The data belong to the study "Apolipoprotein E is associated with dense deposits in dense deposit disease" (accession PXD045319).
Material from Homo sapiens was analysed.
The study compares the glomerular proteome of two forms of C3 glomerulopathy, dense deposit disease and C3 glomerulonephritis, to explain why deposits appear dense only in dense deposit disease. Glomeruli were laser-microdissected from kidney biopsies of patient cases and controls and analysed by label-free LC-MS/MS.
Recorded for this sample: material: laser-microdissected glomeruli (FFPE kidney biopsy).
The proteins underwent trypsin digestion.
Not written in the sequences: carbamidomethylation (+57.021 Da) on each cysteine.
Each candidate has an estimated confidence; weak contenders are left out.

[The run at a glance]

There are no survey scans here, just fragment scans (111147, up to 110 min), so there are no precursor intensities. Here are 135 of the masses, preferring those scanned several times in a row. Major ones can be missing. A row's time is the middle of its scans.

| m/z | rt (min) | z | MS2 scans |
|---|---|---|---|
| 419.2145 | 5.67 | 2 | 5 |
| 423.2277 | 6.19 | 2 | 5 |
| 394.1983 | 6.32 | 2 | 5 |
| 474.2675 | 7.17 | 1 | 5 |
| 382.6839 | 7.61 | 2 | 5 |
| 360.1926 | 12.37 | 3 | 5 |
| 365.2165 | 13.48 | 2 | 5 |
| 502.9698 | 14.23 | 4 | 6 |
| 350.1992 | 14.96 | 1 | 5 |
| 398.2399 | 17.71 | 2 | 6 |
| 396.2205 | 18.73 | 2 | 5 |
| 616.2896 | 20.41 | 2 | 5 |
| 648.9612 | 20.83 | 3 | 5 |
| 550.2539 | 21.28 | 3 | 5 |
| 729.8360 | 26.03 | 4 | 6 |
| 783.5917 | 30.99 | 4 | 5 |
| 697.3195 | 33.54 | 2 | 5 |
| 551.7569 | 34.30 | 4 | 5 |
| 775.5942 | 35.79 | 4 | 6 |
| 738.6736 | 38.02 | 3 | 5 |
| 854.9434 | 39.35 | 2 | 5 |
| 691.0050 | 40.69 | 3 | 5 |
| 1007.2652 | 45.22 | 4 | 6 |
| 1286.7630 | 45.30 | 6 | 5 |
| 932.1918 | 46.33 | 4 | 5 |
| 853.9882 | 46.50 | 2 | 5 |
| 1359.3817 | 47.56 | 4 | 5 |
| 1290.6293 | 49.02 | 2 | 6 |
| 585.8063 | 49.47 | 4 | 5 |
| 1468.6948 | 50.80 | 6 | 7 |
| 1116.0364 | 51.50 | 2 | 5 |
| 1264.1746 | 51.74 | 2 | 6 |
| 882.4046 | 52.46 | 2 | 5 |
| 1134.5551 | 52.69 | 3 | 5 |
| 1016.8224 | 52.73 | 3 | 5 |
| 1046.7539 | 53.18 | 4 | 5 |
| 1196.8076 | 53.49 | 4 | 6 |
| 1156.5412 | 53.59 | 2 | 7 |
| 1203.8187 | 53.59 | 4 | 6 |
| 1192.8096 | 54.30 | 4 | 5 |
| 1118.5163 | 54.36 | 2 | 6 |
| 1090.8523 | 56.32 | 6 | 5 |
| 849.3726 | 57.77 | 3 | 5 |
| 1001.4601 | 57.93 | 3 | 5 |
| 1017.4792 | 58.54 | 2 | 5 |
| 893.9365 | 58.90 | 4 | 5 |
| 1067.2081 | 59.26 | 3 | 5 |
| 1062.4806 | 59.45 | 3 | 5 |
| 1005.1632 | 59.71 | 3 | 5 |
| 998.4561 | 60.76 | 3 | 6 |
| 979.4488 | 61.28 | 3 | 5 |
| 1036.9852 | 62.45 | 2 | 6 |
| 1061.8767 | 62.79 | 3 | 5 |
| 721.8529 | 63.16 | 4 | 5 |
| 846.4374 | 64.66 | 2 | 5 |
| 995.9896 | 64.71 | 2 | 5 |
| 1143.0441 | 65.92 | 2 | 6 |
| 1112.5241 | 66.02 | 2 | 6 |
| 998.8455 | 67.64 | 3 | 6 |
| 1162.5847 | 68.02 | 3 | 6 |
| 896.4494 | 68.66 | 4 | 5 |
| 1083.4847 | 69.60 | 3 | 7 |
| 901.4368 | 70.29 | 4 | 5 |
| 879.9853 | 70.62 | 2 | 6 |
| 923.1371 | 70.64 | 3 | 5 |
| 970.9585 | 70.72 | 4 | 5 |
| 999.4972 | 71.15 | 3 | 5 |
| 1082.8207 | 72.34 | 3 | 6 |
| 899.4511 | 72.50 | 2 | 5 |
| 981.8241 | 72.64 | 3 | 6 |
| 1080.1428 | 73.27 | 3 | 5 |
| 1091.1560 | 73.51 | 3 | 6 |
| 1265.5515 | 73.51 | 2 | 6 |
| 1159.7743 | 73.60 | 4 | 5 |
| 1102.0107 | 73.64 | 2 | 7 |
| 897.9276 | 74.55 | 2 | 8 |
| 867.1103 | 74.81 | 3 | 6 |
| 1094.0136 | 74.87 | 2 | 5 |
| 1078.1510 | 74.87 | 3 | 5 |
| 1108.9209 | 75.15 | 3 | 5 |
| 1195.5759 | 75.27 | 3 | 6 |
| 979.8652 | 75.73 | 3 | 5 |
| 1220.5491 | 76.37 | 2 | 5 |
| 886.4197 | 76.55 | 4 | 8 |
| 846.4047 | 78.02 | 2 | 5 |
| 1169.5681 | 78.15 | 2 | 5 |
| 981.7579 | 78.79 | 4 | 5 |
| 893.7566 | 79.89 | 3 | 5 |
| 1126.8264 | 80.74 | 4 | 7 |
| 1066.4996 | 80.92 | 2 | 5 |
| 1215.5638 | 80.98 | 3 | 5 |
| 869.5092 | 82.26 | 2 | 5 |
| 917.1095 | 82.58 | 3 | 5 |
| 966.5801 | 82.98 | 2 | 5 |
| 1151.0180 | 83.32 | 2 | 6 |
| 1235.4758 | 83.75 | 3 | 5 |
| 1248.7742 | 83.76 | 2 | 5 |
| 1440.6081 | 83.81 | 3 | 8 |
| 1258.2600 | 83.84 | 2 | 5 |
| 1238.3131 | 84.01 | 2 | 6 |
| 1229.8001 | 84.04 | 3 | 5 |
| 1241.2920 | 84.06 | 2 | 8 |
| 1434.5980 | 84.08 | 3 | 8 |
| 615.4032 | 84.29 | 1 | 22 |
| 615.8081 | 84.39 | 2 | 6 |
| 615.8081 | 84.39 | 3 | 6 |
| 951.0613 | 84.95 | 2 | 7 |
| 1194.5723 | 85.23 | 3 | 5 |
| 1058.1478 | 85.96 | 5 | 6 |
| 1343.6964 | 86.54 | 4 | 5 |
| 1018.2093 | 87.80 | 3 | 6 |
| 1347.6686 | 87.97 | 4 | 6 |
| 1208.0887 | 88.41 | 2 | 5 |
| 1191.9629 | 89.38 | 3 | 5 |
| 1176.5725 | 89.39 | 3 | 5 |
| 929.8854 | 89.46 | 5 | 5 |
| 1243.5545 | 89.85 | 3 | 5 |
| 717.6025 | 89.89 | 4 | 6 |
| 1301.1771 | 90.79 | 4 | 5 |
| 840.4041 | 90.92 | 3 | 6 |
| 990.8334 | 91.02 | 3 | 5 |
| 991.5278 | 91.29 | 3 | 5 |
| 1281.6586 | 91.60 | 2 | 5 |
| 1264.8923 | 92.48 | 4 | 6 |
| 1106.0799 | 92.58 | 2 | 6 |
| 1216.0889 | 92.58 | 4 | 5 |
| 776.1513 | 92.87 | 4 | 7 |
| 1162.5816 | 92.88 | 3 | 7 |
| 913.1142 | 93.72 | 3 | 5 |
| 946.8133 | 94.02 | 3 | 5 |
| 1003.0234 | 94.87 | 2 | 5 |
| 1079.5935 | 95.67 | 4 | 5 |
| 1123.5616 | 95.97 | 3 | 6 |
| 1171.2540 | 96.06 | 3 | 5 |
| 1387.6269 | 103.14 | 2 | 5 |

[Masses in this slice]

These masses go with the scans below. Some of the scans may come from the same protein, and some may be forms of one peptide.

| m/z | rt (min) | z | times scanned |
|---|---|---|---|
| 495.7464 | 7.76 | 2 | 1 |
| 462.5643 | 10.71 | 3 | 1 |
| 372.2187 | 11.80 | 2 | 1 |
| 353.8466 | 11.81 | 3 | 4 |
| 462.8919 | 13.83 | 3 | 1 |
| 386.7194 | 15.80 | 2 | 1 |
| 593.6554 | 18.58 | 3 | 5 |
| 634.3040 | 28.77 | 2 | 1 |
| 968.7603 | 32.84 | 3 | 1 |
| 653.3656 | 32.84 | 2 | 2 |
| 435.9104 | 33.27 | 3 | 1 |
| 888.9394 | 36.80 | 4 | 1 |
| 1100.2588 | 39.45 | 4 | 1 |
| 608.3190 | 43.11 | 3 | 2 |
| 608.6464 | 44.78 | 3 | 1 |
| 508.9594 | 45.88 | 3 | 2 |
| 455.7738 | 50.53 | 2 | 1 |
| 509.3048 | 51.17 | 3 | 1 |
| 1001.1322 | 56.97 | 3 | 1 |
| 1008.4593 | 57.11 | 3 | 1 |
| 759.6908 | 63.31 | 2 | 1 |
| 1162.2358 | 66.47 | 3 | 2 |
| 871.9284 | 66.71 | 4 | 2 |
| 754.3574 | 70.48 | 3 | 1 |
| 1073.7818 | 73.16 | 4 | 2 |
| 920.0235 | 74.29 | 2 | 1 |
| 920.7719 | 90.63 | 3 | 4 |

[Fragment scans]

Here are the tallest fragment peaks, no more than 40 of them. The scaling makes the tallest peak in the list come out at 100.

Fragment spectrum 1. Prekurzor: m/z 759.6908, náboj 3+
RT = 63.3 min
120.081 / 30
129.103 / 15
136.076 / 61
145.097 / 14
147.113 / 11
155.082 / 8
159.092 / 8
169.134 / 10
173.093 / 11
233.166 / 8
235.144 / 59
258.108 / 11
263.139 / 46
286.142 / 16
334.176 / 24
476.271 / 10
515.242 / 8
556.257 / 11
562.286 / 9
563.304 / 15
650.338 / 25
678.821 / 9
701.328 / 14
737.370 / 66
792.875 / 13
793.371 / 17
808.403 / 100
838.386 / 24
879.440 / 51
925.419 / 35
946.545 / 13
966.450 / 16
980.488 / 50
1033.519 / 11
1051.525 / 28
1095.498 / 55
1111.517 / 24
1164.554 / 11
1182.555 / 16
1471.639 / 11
Hits:
1) GDLM[Oxidation]FLLDSSASVSHYEFSR 90%
Fragment annotation: 701.33 (y5) | 838.39 (y6) | 925.42 (y7) | 1111.52 (y9) | 556.26 (y9++) | 1182.56 (y10) | 678.82 (y12++) | 1471.64 (y13) | 792.88 (y14++) | 286.14 (b3) | 1095.50 (b10) | 1164.55 (y10-H2O) | 120.08 (immonium F) | 136.08 (immonium Y) | 793.37 (y14++ isotope)

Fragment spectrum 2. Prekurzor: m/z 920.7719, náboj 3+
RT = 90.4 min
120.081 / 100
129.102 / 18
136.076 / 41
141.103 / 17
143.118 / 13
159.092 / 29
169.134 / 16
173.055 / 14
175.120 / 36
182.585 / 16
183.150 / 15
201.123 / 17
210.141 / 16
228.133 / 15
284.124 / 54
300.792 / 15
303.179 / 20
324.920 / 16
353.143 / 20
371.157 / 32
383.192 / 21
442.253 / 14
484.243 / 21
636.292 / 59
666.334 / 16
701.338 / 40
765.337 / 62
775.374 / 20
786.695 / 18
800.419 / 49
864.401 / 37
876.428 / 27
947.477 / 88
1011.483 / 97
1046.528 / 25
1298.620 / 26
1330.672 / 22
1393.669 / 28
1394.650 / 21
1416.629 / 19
Hits:
1) ESATITCLVTGFSPADVFVQ[Deamidated]WM[Oxidation]QR 80%
2) ESATITCLVTGFSPADVFVQ[Deamidated]W[Oxidation]MQR 10%
Fragment annotation (top candidate): 175.12 (y1) | 303.18 (y2) | 636.29 (y4) | 765.34 (y5) | 864.40 (y6) | 1011.48 (y7) | 1393.67 (y11) | 876.43 (b8) | 701.34 (y5-CH4SO) | 947.48 (y7-CH4SO) | 371.16 (b4-H2O) | 484.24 (b5-H2O) | 201.12 (internal-VT) | 284.12 (internal-PAD) | 383.19 (internal-PADV) | 120.08 (immonium F) | 159.09 (immonium W)

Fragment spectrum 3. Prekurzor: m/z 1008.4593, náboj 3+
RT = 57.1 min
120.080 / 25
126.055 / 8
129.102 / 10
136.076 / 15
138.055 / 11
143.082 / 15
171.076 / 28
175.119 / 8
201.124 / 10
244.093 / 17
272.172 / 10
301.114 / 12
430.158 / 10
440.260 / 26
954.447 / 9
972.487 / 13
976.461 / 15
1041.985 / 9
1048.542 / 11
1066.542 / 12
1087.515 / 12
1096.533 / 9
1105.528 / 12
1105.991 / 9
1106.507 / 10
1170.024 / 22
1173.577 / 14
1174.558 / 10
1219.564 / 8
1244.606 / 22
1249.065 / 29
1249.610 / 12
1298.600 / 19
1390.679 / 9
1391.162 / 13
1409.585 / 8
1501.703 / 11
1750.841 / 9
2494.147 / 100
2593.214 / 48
Hits:
1) DQGEVGVEEEPFALGAEASNFQQEPAPR plus a sodium ion in place of a proton (+21.982 Da), site not determined 90%
Fragment annotation: 175.12 (y1) | 272.17 (y2) | 440.26 (y4) | 972.49 (y8) | 1173.58 (y10) | 1244.61 (y11) | 1501.70 (y14) | 1170.02 (y21++) | 1219.56 (y22++) | 244.09 (b2) | 301.11 (b3) | 430.16 (b4) | 1409.59 (b13) | 120.08 (immonium F)

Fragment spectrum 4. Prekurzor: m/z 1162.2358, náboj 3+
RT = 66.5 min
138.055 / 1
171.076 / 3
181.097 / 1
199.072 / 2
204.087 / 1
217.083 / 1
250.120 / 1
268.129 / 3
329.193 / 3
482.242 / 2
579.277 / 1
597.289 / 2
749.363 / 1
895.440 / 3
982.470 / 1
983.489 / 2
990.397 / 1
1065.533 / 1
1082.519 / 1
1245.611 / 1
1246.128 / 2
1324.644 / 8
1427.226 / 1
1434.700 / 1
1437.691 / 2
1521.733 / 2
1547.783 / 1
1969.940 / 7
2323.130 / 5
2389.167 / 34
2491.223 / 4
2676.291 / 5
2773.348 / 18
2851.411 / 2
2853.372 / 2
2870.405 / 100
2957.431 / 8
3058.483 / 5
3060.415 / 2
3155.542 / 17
Hits:
1) ESLPTSPPWTPGASRPPSSLDGWVSPGPWEPGR 90%
Fragment annotation: 329.19 (y3) | 895.44 (y8) | 982.47 (y9) | 1324.64 (y12) | 2389.17 (y23) | 1245.61 (y24++) | 2676.29 (y25) | 2773.35 (y26) | 2870.41 (y27) | 2957.43 (y28) | 3058.48 (y29) | 3155.54 (y30) | 217.08 (b2) | 2853.37 (y27-NH3) | 199.07 (b2-H2O) | 597.29 (b6-H2O) | 482.24 (internal-PPWT)

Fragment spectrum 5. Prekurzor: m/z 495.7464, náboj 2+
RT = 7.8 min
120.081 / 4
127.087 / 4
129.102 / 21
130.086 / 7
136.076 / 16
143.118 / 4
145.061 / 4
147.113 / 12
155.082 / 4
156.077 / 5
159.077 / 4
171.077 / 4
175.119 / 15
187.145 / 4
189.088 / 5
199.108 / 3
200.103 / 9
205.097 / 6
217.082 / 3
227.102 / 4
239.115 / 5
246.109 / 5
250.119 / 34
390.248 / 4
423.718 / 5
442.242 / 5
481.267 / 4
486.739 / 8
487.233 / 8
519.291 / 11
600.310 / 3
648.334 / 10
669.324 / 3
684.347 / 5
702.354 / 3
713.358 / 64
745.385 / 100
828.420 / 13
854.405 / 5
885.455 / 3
Hits:
1) SGTPEESKR 99%
Fragment annotation: 175.12 (y1) | 390.25 (y3) | 519.29 (y4) | 648.33 (y5) | 745.39 (y6) | 423.72 (y7++) | 145.06 (b2) | 246.11 (b3) | 828.42 (y7-H2O) | 885.46 (y8-H2O) | 486.74 (precursor-H2O++) | 487.23 (precursor-NH3++) | 159.08 (internal-GT) | 189.09 (internal-ES-CO) | 199.11 (internal-TP) | 217.08 (internal-ES) | 227.10 (internal-PE)

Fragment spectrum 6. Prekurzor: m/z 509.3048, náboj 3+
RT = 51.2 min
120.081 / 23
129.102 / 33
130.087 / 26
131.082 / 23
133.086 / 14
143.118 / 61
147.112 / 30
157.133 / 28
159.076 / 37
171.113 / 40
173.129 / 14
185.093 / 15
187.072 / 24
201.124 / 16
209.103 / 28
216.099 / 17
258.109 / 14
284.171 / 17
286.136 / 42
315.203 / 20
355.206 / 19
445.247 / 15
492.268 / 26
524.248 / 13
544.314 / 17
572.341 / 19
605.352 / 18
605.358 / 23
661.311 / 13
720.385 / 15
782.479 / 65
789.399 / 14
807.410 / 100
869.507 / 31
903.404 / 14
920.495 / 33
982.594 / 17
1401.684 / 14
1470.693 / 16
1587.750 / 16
Hits:
1) PSLFVLSPIKEPAK 99%
Fragment annotation: 147.11 (y1) | 315.20 (y3) | 572.34 (y5) | 782.48 (y7) | 869.51 (y8) | 982.59 (y9) | 185.09 (b2) | 445.25 (b4) | 544.31 (b5) | 129.10 (y1-H2O) | 130.09 (y1-NH3) | 201.12 (y2-NH3) | 120.08 (immonium F)

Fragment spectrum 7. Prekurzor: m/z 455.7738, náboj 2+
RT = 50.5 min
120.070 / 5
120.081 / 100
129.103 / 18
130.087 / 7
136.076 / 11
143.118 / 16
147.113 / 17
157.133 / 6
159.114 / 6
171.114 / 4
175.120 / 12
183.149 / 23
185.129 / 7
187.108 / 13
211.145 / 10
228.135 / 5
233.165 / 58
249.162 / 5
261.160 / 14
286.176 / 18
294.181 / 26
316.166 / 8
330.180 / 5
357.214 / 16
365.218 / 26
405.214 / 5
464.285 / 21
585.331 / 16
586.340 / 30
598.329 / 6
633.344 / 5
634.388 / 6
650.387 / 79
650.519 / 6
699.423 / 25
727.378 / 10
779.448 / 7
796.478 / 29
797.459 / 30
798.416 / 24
Hits:
1) LFSVVAFK 99%
Fragment annotation: 147.11 (y1) | 294.18 (y2) | 365.22 (y3) | 464.29 (y4) | 650.39 (y6) | 797.46 (y7) | 261.16 (b2) | 129.10 (y1-H2O) | 130.09 (y1-NH3) | 779.45 (y7-H2O) | 330.18 (b3-H2O) | 233.17 (a2) | 143.12 (internal-VA-CO) | 159.11 (internal-SV-CO) | 171.11 (internal-VA) | 187.11 (internal-SV) | 286.18 (internal-SVV) | 357.21 (internal-SVVA) | 120.08 (immonium F)

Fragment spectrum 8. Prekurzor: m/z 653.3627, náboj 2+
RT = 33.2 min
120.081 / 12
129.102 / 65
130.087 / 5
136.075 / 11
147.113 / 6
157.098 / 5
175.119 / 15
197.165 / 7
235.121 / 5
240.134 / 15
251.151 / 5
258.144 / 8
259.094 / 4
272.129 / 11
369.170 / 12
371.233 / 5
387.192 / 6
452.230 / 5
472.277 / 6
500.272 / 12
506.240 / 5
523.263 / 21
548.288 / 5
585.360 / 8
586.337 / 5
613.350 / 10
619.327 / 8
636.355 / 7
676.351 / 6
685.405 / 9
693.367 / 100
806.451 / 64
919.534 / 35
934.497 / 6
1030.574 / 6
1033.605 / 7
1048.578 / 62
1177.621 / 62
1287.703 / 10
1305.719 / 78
Hits:
1) KEELIGIAYNR 99%
Fragment annotation: 175.12 (y1) | 452.23 (y3) | 523.26 (y4) | 693.37 (y6) | 806.45 (y7) | 919.53 (y8) | 1048.58 (y9) | 1177.62 (y10) | 258.14 (b2) | 387.19 (b3) | 500.27 (b4) | 613.35 (b5) | 506.24 (y4-NH3) | 619.33 (y5-NH3) | 1030.57 (y9-H2O) | 240.13 (b2-H2O) | 472.28 (a4) | 585.36 (a5) | 1305.72 (precursor) | 259.09 (internal-EE) | 136.08 (immonium Y)

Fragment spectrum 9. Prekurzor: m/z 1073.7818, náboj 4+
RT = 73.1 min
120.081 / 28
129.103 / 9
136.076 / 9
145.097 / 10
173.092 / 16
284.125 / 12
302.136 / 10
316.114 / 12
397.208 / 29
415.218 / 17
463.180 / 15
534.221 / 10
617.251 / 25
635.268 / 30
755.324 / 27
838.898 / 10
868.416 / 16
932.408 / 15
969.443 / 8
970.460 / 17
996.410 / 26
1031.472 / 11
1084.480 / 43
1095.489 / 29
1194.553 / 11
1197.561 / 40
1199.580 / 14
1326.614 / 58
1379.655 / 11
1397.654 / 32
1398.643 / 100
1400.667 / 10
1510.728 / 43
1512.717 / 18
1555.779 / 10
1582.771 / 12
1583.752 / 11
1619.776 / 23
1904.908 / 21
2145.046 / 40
Hits:
1) EATLIPSSRPPASDFM[Oxidation]SSSLLIDIQPNTLVVSADQEM[Oxidation]SGR 60%
2) none of these 40%
Fragment annotation: 996.41 (y9) | 1095.49 (y10) | 1194.55 (y11) | 1619.78 (y15) | 302.14 (b3) | 415.22 (b4) | 932.41 (y9-CH4SO) | 1555.78 (y15-CH4SO) | 284.13 (b3-H2O) | 397.21 (b4-H2O) | 173.09 (a2) | 120.08 (immonium F)
Likely interfering peptide: TAFDEAIAELDTLNEDSYK, 2+, precursor 1073.00. Ions: 635.27 (b6) | 755.32 (y6) | 1084.48 (y9) | 1326.61 (y11) | 1397.65 (y12) | 1510.73 (y13)

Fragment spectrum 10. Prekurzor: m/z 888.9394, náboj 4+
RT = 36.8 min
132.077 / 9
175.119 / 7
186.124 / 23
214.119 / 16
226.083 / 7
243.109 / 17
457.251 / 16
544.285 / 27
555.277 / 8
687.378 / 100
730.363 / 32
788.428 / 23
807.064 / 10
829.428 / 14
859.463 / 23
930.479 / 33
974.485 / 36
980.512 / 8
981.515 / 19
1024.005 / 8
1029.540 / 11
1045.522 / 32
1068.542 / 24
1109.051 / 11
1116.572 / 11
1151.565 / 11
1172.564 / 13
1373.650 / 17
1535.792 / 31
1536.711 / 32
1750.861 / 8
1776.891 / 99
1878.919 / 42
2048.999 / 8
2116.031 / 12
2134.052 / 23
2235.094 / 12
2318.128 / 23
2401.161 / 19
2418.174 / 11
Hits:
1) NVLSD[Methyl]SRPAM[Oxidation]APGSSHLGAPASTTTAADATPSGSLAR 20%
2) NVLSDSR[Methyl]PAM[Oxidation]APGSSHLGAPASTTTAADATPSGSLAR 15%
3) none of these 65%
Fragment annotation (top candidate): 175.12 (y1) | 687.38 (y7) | 788.43 (y8) | 859.46 (y9) | 974.49 (y10) | 1045.52 (y11) | 1116.57 (y12) | 214.12 (b2) | 1172.56 (b11) | 1750.86 (b17) | 1878.92 (b19) | 1024.01 (b21++) | 2134.05 (b22) | 2235.09 (b23) | 2116.03 (b22-H2O) | 1109.05 (b23-H2O++) | 2318.13 (b24-H2O) | 186.12 (a2)

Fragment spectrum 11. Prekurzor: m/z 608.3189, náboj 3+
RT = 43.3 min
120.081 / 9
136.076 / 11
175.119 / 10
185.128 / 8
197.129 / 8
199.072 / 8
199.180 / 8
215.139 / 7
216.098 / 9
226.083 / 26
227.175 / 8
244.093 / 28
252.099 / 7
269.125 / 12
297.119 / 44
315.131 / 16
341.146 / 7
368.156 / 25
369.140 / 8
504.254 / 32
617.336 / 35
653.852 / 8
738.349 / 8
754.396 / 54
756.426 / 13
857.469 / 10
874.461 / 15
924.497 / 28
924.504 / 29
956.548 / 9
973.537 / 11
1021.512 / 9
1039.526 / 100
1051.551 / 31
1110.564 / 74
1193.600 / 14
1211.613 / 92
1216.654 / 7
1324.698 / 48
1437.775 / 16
Hits:
1) ENAALLTAN[Deamidated]GLHLSQNR 99%
Fragment annotation: 175.12 (y1) | 504.25 (y4) | 617.34 (y5) | 754.40 (y6) | 924.50 (y8) | 1039.53 (y9) | 1110.56 (y10) | 1211.61 (y11) | 1324.70 (y12) | 1437.78 (y13) | 244.09 (b2) | 315.13 (b3) | 1021.51 (y9-H2O) | 1193.60 (y11-H2O) | 653.85 (y12-H2O++) | 226.08 (b2-H2O) | 297.12 (b3-H2O) | 368.16 (b4-H2O) | 369.14 (b4-NH3) | 1051.55 (b11-H2O) | 216.10 (a2) | 185.13 (internal-AL) | 197.13 (internal-LT-H2O) | 199.18 (internal-LL-CO) | 215.14 (internal-LT) | 227.18 (internal-LL)

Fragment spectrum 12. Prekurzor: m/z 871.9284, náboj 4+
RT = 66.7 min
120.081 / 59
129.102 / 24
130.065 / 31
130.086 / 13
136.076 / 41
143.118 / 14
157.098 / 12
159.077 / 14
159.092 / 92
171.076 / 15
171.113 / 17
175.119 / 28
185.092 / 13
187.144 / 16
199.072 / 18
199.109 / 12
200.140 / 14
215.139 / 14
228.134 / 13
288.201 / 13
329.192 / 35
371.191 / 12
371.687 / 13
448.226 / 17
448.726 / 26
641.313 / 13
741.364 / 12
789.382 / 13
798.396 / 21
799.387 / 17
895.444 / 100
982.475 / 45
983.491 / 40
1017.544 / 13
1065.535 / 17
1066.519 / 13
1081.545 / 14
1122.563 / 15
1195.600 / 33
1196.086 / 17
Same neutral mass as scan 4, in a different charge state and at about the same time. The peaks in common include scan 4's y3, y8 and y9.
Hits:
1) ESLPTSPPWTPGASRPPSSLDGWVSPGPWEPGR 60%
2) none of these 40%
Fragment annotation: 175.12 (y1) | 329.19 (y3) | 741.36 (y6) | 371.19 (y6++) | 798.40 (y7) | 895.44 (y8) | 448.23 (y8++) | 982.48 (y9) | 1081.55 (y10) | 199.07 (b2-H2O) | 157.10 (internal-SP-CO) | 159.08 (internal-AS) | 171.11 (internal-PT-CO) | 185.09 (internal-SP) | 199.11 (internal-PT) | 159.09 (immonium W)

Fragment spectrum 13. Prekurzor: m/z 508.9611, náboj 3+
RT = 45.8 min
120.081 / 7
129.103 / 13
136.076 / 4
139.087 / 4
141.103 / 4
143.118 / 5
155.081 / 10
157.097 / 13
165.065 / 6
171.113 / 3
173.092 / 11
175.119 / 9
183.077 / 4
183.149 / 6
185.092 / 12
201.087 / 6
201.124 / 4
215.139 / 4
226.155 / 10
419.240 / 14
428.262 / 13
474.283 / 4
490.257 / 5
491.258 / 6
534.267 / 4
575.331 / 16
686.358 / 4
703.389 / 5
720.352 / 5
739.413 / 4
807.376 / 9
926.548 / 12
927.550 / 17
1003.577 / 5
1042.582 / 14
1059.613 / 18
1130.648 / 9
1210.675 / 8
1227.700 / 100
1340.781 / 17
Hits:
1) SPLPAPPR[Methyl]PFLYR 80%
2) none of these 20%
Fragment annotation: 175.12 (y1) | 1059.61 (y8) | 1130.65 (y9) | 1227.70 (y10) | 1340.78 (y11) | 185.09 (b2) | 927.55 (b9) | 1042.58 (y8-NH3) | 1210.68 (y10-NH3) | 157.10 (a2) | 120.08 (immonium F) | 136.08 (immonium Y)

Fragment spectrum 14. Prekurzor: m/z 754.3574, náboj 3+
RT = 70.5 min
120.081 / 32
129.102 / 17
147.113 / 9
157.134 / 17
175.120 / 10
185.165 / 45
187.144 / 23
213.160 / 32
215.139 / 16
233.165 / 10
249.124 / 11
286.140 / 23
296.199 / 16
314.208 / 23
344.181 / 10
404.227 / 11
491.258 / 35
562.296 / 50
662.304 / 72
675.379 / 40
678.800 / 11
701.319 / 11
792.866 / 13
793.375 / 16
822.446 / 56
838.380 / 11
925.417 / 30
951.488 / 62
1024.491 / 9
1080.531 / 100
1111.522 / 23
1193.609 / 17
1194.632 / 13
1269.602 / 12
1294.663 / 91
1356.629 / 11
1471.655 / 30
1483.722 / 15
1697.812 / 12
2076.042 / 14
Compared with scan 1, the neutral mass is about 16.00 Da lighter. Recurring here: that scan's b3, y5, y6, y7, y9, y13 and y14++.
Hits:
1) GDLMFLLDSSASVSHYEFSR 99%
Fragment annotation: 175.12 (y1) | 701.32 (y5) | 838.38 (y6) | 925.42 (y7) | 1024.49 (y8) | 1111.52 (y9) | 1269.60 (y11) | 1356.63 (y12) | 678.80 (y12++) | 1471.66 (y13) | 792.87 (y14++) | 1697.81 (y15) | 286.14 (b3) | 120.08 (immonium F) | 793.38 (y14++ isotope)
Likely interfering peptide: LVTLEEFLASTQR, 2+, precursor 753.91. Ions: 213.16 (b2) | 314.21 (b3) | 404.23 (y3) | 491.26 (y4) | 562.30 (y5) | 675.38 (y6) | 822.45 (y7) | 951.49 (y8) | 1080.53 (y9) | 1294.66 (y11)

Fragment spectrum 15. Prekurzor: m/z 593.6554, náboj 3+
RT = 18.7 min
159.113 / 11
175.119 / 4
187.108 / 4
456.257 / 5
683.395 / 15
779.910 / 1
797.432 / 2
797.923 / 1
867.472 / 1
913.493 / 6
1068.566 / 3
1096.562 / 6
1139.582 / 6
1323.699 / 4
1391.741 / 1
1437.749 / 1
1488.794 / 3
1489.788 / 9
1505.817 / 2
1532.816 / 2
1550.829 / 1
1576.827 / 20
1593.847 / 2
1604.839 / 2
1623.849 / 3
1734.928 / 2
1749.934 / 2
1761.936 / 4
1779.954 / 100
Hits:
1) SVSPLRPETEARPPSR 90%
Fragment annotation: 175.12 (y1) | 456.26 (y4) | 683.40 (y6) | 913.49 (y8) | 1139.58 (y10) | 1505.82 (y13) | 187.11 (b2) | 1096.56 (b10) | 1323.70 (b12) | 1604.84 (b15) | 1391.74 (y12-NH3) | 1488.79 (y13-NH3) | 159.11 (a2) | 1068.57 (a10)

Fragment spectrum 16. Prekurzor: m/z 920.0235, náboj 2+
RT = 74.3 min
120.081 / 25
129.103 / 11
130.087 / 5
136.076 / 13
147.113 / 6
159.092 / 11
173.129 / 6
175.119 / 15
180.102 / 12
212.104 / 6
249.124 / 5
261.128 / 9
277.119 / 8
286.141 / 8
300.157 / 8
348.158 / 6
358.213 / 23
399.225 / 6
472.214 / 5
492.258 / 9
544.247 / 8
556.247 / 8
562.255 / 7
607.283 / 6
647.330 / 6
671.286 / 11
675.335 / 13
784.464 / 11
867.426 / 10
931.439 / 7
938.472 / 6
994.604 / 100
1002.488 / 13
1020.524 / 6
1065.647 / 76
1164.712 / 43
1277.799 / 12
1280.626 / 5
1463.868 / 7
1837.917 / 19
Hits:
1) EFVGQ[Deamidated]LVAPLPLGTGALR 85%
2) none of these 15%
Fragment annotation: 175.12 (y1) | 784.46 (y8) | 994.60 (y10) | 1065.65 (y11) | 1164.71 (y12) | 1277.80 (y13) | 1463.87 (y15) | 277.12 (b2) | 562.26 (b5) | 675.34 (b6) | 544.25 (b5-H2O) | 249.12 (a2) | 286.14 (internal-VGQ[Deamidated]) | 300.16 (internal-GQ[Deamidated]L) | 399.23 (internal-VGQ[Deamidated]L) | 120.08 (immonium F)

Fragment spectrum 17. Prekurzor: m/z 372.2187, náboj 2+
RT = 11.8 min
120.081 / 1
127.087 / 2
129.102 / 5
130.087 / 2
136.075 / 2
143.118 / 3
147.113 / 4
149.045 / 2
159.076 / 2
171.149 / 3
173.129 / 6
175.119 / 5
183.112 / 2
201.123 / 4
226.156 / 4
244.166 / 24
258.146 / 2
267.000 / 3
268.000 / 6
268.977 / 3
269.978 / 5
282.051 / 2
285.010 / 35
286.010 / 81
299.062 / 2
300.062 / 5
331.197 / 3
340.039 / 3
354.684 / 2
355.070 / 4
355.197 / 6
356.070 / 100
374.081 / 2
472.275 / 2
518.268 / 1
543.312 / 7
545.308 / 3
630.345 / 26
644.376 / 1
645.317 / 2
Hits:
1) ISAVEPK 99%
Fragment annotation: 147.11 (y1) | 244.17 (y2) | 472.28 (y4) | 543.31 (y5) | 630.35 (y6) | 201.12 (b2) | 129.10 (y1-H2O) | 130.09 (y1-NH3) | 226.16 (y2-H2O) | 355.20 (y3-H2O) | 183.11 (b2-H2O) | 173.13 (a2) | 258.15 (internal-SAV)

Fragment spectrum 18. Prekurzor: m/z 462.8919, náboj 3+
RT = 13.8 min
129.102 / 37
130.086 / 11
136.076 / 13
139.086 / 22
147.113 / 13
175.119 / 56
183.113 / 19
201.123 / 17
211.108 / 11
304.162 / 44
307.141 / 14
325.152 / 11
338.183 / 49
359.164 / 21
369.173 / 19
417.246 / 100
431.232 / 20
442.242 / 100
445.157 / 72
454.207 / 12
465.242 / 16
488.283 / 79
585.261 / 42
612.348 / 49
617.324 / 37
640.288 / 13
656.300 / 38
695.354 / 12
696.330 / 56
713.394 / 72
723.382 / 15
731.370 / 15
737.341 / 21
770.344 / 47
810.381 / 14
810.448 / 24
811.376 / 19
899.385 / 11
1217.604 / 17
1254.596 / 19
Hits:
1) N[Deamidated]SRPEANEALER 90%
Fragment annotation: 175.12 (y1) | 304.16 (y2) | 417.25 (y3) | 488.28 (y4) | 617.32 (y5) | 731.37 (y6) | 359.16 (b3) | 585.26 (b5) | 656.30 (b6) | 770.34 (b7) | 899.39 (b8) | 1254.60 (y11-NH3)

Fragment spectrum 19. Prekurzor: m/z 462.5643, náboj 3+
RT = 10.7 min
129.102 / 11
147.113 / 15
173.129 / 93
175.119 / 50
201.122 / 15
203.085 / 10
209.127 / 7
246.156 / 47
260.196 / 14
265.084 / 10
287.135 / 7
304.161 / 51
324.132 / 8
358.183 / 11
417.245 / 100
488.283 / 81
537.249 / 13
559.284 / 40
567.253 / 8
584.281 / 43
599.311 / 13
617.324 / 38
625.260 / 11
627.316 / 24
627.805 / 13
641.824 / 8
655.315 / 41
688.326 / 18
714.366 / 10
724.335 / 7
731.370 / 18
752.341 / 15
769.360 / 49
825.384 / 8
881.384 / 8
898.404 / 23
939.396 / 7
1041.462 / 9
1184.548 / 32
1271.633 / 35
Compared with scan 18, this peptide measures about 0.98 Da lighter. The peaks in common include scan 18's y1, y2, y3, y4, y5 and y6. Shifted by that mass: scan 18's b3 to 358.18, b5 to 584.28, b6 to 655.32, b7 to 769.36, b8 to 898.40.
Hits:
1) NSRPEANEALER 99%
Fragment annotation: 175.12 (y1) | 304.16 (y2) | 417.25 (y3) | 209.13 (y3++) | 488.28 (y4) | 617.32 (y5) | 731.37 (y6) | 1271.63 (y11) | 358.18 (b3) | 584.28 (b5) | 655.32 (b6) | 769.36 (b7) | 898.40 (b8) | 287.14 (y2-NH3) | 599.31 (y5-H2O) | 627.32 (y11-H2O++) | 627.81 (y11-NH3++) | 567.25 (b5-NH3) | 881.38 (b8-NH3)

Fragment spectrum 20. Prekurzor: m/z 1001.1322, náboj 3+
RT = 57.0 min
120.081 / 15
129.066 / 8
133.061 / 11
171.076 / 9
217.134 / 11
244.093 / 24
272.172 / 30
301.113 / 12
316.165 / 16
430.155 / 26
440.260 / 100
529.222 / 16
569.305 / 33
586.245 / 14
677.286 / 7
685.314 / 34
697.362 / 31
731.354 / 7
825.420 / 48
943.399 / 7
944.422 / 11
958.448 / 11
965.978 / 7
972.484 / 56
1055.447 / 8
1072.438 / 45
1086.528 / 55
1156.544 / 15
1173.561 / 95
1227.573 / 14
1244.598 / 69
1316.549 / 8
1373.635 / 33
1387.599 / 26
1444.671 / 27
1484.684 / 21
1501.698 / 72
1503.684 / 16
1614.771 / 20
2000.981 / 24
Against scan 3, this peptide measures about 21.98 Da lighter. Recurring here: that scan's b3, b4, y2, y4, y8, y10, y11 and y14. Shifted by that mass: scan 3's b13 to 1387.60.
Hits:
1) DQGEVGVEEEPFALGAEASNFQQEPAPR 99%
Fragment annotation: 272.17 (y2) | 440.26 (y4) | 569.31 (y5) | 697.36 (y6) | 825.42 (y7) | 972.48 (y8) | 1086.53 (y9) | 1173.56 (y10) | 1244.60 (y11) | 1373.64 (y12) | 1444.67 (y13) | 1501.70 (y14) | 1614.77 (y15) | 244.09 (b2) | 301.11 (b3) | 430.16 (b4) | 529.22 (b5) | 586.25 (b6) | 685.31 (b7) | 943.40 (b9) | 1072.44 (b10) | 1316.55 (b12) | 1387.60 (b13) | 1156.54 (y10-NH3) | 1227.57 (y11-NH3) | 1484.68 (y14-NH3) | 129.07 (internal-GA) | 316.17 (internal-PFA) | 120.08 (immonium F)

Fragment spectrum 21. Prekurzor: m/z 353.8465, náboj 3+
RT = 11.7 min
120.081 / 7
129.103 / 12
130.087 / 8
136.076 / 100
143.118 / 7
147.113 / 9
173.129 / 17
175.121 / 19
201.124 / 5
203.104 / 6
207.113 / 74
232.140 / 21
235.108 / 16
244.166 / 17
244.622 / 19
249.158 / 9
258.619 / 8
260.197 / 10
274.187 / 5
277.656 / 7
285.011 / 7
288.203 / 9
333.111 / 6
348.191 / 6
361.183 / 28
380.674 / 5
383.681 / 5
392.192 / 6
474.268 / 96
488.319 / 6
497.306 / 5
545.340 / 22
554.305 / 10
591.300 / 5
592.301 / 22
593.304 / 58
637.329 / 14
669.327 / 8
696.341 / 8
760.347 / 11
Hits:
1) LYNN[Deamidated]HEIR 60%
2) LYN[Deamidated]NHEIR 10%
3) none of these 30%
Fragment annotation (top candidate): 175.12 (y1) | 288.20 (y2) | 554.31 (y4) | 277.66 (y4++) | 669.33 (y5) | 392.19 (y6++) | 383.68 (y6-NH3++) | 249.16 (a2) | 136.08 (immonium Y)

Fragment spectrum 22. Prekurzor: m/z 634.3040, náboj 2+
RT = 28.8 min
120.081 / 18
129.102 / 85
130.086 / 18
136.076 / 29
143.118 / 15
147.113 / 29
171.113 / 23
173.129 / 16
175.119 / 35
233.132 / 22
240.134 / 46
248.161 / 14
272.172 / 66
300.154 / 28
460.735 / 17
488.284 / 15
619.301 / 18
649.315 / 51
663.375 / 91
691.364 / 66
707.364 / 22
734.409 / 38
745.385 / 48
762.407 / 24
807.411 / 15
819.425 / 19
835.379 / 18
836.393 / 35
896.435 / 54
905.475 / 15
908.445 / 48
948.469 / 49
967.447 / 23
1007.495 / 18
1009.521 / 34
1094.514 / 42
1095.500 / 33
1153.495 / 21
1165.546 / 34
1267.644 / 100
Hits:
1) M[Oxidation]LAELYGSDPR 90%
Fragment annotation: 175.12 (y1) | 272.17 (y2) | 807.41 (y7) | 1007.50 (y9) | 233.13 (a2) | 136.08 (immonium Y)

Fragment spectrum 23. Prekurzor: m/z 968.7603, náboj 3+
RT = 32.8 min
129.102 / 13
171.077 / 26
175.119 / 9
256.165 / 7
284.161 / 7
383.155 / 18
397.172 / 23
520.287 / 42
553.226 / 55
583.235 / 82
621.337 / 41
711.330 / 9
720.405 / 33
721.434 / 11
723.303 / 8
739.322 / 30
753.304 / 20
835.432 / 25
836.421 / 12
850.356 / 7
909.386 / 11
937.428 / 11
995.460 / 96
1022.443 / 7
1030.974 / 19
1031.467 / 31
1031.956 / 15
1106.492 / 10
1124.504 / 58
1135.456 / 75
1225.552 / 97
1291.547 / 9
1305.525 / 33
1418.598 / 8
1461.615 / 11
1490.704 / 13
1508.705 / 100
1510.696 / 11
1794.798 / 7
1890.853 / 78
Hits:
1) QAAKN[Deamidated]QMYDDYYYYGPPHMPPPTR 25%
2) QAAKNQ[Deamidated]MYDDYYYYGPPHMPPPTR 5%
3) none of these 70%
Fragment annotation (top candidate): 175.12 (y1) | 284.16 (y5++) | 835.43 (y7)

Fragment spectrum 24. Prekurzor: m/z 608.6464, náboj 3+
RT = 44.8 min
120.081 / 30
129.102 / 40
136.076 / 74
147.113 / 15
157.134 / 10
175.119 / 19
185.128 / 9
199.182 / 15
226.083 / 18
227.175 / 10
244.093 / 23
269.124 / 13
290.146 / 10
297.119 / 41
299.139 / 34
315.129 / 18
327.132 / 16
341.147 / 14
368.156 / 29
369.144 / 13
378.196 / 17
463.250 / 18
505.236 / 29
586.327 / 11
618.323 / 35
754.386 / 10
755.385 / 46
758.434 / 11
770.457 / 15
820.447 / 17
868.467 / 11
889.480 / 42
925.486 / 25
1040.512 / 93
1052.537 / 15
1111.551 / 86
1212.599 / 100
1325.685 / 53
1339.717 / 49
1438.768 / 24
Relative to scan 11, the neutral mass is about 0.98 Da heavier. The peaks in common include that scan's b2, b3 and y1. Shifted by that mass: scan 11's y4 to 505.24, y5 to 618.32, y6 to 755.39, y8 to 925.49, y9 to 1040.51.
Hits:
1) ENAALLTAN[Deamidated]GLHLSQN[Deamidated]R 95%
Fragment annotation: 175.12 (y1) | 290.15 (y2) | 505.24 (y4) | 618.32 (y5) | 755.39 (y6) | 378.20 (y6++) | 868.47 (y7) | 925.49 (y8) | 463.25 (y8++) | 1040.51 (y9) | 1111.55 (y10) | 1212.60 (y11) | 1325.69 (y12) | 1438.77 (y13) | 244.09 (b2) | 315.13 (b3) | 226.08 (b2-H2O) | 297.12 (b3-H2O) | 368.16 (b4-H2O) | 369.14 (b4-NH3) | 1052.54 (b11-NH3) | 157.13 (internal-AL-CO) | 185.13 (internal-AL) | 199.18 (internal-LL-CO) | 227.18 (internal-LL)

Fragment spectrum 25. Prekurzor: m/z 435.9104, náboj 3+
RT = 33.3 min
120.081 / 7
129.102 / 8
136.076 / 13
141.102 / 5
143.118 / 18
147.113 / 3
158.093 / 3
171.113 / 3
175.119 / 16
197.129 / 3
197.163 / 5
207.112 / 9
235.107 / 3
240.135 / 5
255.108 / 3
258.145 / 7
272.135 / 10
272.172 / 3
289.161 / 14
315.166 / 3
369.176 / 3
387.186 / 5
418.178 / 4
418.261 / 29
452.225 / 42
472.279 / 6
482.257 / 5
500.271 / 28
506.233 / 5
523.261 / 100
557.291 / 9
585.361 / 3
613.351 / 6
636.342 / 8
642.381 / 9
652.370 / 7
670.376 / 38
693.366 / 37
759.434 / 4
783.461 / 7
The same neutral mass as scan 8, at another charge and at about the same time. Shared peaks include that scan's b2, b3, b4, b5, y1, y3, y4 and y6.
Hits:
1) KEELIGIAYNR 99%
Fragment annotation: 175.12 (y1) | 289.16 (y2) | 452.23 (y3) | 523.26 (y4) | 636.34 (y5) | 693.37 (y6) | 258.15 (b2) | 387.19 (b3) | 500.27 (b4) | 613.35 (b5) | 670.38 (b6) | 783.46 (b7) | 158.09 (y1-NH3) | 272.14 (y2-NH3) | 506.23 (y4-NH3) | 240.14 (b2-H2O) | 369.18 (b3-H2O) | 482.26 (b4-H2O) | 652.37 (b6-H2O) | 472.28 (a4) | 585.36 (a5) | 642.38 (a6) | 143.12 (internal-IG-CO) | 171.11 (internal-IG) | 207.11 (internal-AY-CO) | 235.11 (internal-AY) | 136.08 (immonium Y)

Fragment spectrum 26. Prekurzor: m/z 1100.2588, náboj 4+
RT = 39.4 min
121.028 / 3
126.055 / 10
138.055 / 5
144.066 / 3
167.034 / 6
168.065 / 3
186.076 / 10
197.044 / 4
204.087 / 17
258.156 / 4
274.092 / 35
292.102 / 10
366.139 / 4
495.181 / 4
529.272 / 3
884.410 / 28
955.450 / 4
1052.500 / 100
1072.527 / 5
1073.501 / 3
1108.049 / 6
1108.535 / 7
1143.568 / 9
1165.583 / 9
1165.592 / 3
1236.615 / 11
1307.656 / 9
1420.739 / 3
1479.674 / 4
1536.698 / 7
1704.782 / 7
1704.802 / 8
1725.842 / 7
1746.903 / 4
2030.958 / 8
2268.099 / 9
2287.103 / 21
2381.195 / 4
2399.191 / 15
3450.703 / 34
Hits: unidentified

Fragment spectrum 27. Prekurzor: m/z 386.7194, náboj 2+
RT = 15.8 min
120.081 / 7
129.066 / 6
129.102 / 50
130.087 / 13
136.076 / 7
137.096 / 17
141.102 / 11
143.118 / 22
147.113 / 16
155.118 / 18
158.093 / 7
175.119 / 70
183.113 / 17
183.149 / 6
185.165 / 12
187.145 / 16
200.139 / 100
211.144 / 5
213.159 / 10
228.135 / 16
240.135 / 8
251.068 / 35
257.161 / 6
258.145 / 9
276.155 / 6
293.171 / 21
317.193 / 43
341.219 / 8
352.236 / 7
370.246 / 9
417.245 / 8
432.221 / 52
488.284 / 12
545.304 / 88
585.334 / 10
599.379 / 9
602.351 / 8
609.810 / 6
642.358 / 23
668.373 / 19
Hits:
1) NIIN[Deamidated]AAR 95%
Fragment annotation: 175.12 (y1) | 317.19 (y3) | 432.22 (y4) | 545.30 (y5) | 228.14 (b2) | 341.22 (b3) | 158.09 (y1-NH3) | 200.14 (a2)

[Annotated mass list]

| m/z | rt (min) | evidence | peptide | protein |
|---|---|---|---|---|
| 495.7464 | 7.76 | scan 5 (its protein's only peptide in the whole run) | SGTPEESKR | COL6A3 (rests on one peptide) |
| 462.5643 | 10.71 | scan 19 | NSRPEANEALER | CLIC4 |
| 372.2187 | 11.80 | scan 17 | ISAVEPK | LMO7 |
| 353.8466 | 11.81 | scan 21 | LYNN[Deamidated]HEIR (uncertain) | SYNCRIP, if the peptide is right |
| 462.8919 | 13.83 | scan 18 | N[Deamidated]SRPEANEALER | CLIC4 |
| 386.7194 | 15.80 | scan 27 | NIIN[Deamidated]AAR | SYNPO |
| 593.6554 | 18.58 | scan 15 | SVSPLRPETEARPPSR | SYNPO |
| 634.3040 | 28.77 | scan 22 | M[Oxidation]LAELYGSDPR | CDH5 |
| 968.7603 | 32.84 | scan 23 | QAAKN[Deamidated]QMYDDYYYYGPPHMPPPTR (only a guess) | SYNCRIP, if the peptide is right |
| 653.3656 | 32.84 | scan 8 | KEELIGIAYNR | FERMT2 |
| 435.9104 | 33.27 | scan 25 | KEELIGIAYNR | FERMT2 |
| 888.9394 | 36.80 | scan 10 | NVLSD[Methyl]SRPAM[Oxidation]APGSSHLGAPASTTTAADATPSGSLAR (only a guess) | CORO1B, if the peptide is right |
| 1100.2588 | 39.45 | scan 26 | no label | - |
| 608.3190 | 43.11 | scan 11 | ENAALLTAN[Deamidated]GLHLSQNR | SYNPO (or a close relative) |
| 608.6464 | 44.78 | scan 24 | ENAALLTAN[Deamidated]GLHLSQN[Deamidated]R | SYNPO (or a close relative) |
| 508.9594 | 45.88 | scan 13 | SPLPAPPR[Methyl]PFLYR (uncertain) | SYNPO, if the peptide is right |
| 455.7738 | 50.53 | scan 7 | LFSVVAFK | CALHM5 |
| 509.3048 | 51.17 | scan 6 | PSLFVLSPIKEPAK | SYNPO (or a close relative) |
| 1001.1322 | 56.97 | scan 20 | DQGEVGVEEEPFALGAEASNFQQEPAPR | SYNPO (or a close relative) |
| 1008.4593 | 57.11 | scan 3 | DQGEVGVEEEPFALGAEASNFQQEPAPR with a sodium ion in place of a proton (+21.982 Da); the site is not settled | SYNPO (or a close relative) |
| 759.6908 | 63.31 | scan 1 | GDLM[Oxidation]FLLDSSASVSHYEFSR | VWA1 |
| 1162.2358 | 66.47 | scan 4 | ESLPTSPPWTPGASRPPSSLDGWVSPGPWEPGR | SYNPO |
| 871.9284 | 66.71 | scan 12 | ESLPTSPPWTPGASRPPSSLDGWVSPGPWEPGR (uncertain) | SYNPO, if the peptide is right |
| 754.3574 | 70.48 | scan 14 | GDLMFLLDSSASVSHYEFSR | VWA1 |
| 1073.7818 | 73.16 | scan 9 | EATLIPSSRPPASDFM[Oxidation]SSSLLIDIQPNTLVVSADQEM[Oxidation]SGR (uncertain) | SYNPO (or a close relative), if the peptide is right |
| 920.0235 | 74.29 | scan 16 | EFVGQ[Deamidated]LVAPLPLGTGALR | VWA1 |
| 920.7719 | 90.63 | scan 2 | ESATITCLVTGFSPADVFVQ[Deamidated]WM[Oxidation]QR (site uncertain) | IGHM (or a close relative) |

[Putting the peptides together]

- Scans 1, 14 and 16: 2 peptides of von Willebrand factor A domain-containing protein 1 (VWA1, Q6PCB0). These scans cover residues 33-52 and 55-72 of its 445 residues.
- Scans 3, 4, 6, 11, 15, 20, 24 and 27: 6 peptides of Isoform 2 of Synaptopodin (SYNPO, Q8N3V7-2). These scans cover residues 32-48, 410-437, 569-582, 680-712, 736-751 and 760-766 of its 903 residues. 3 of the peptides could also come from a close relative. Scans 9, 12 and 13 may belong here too.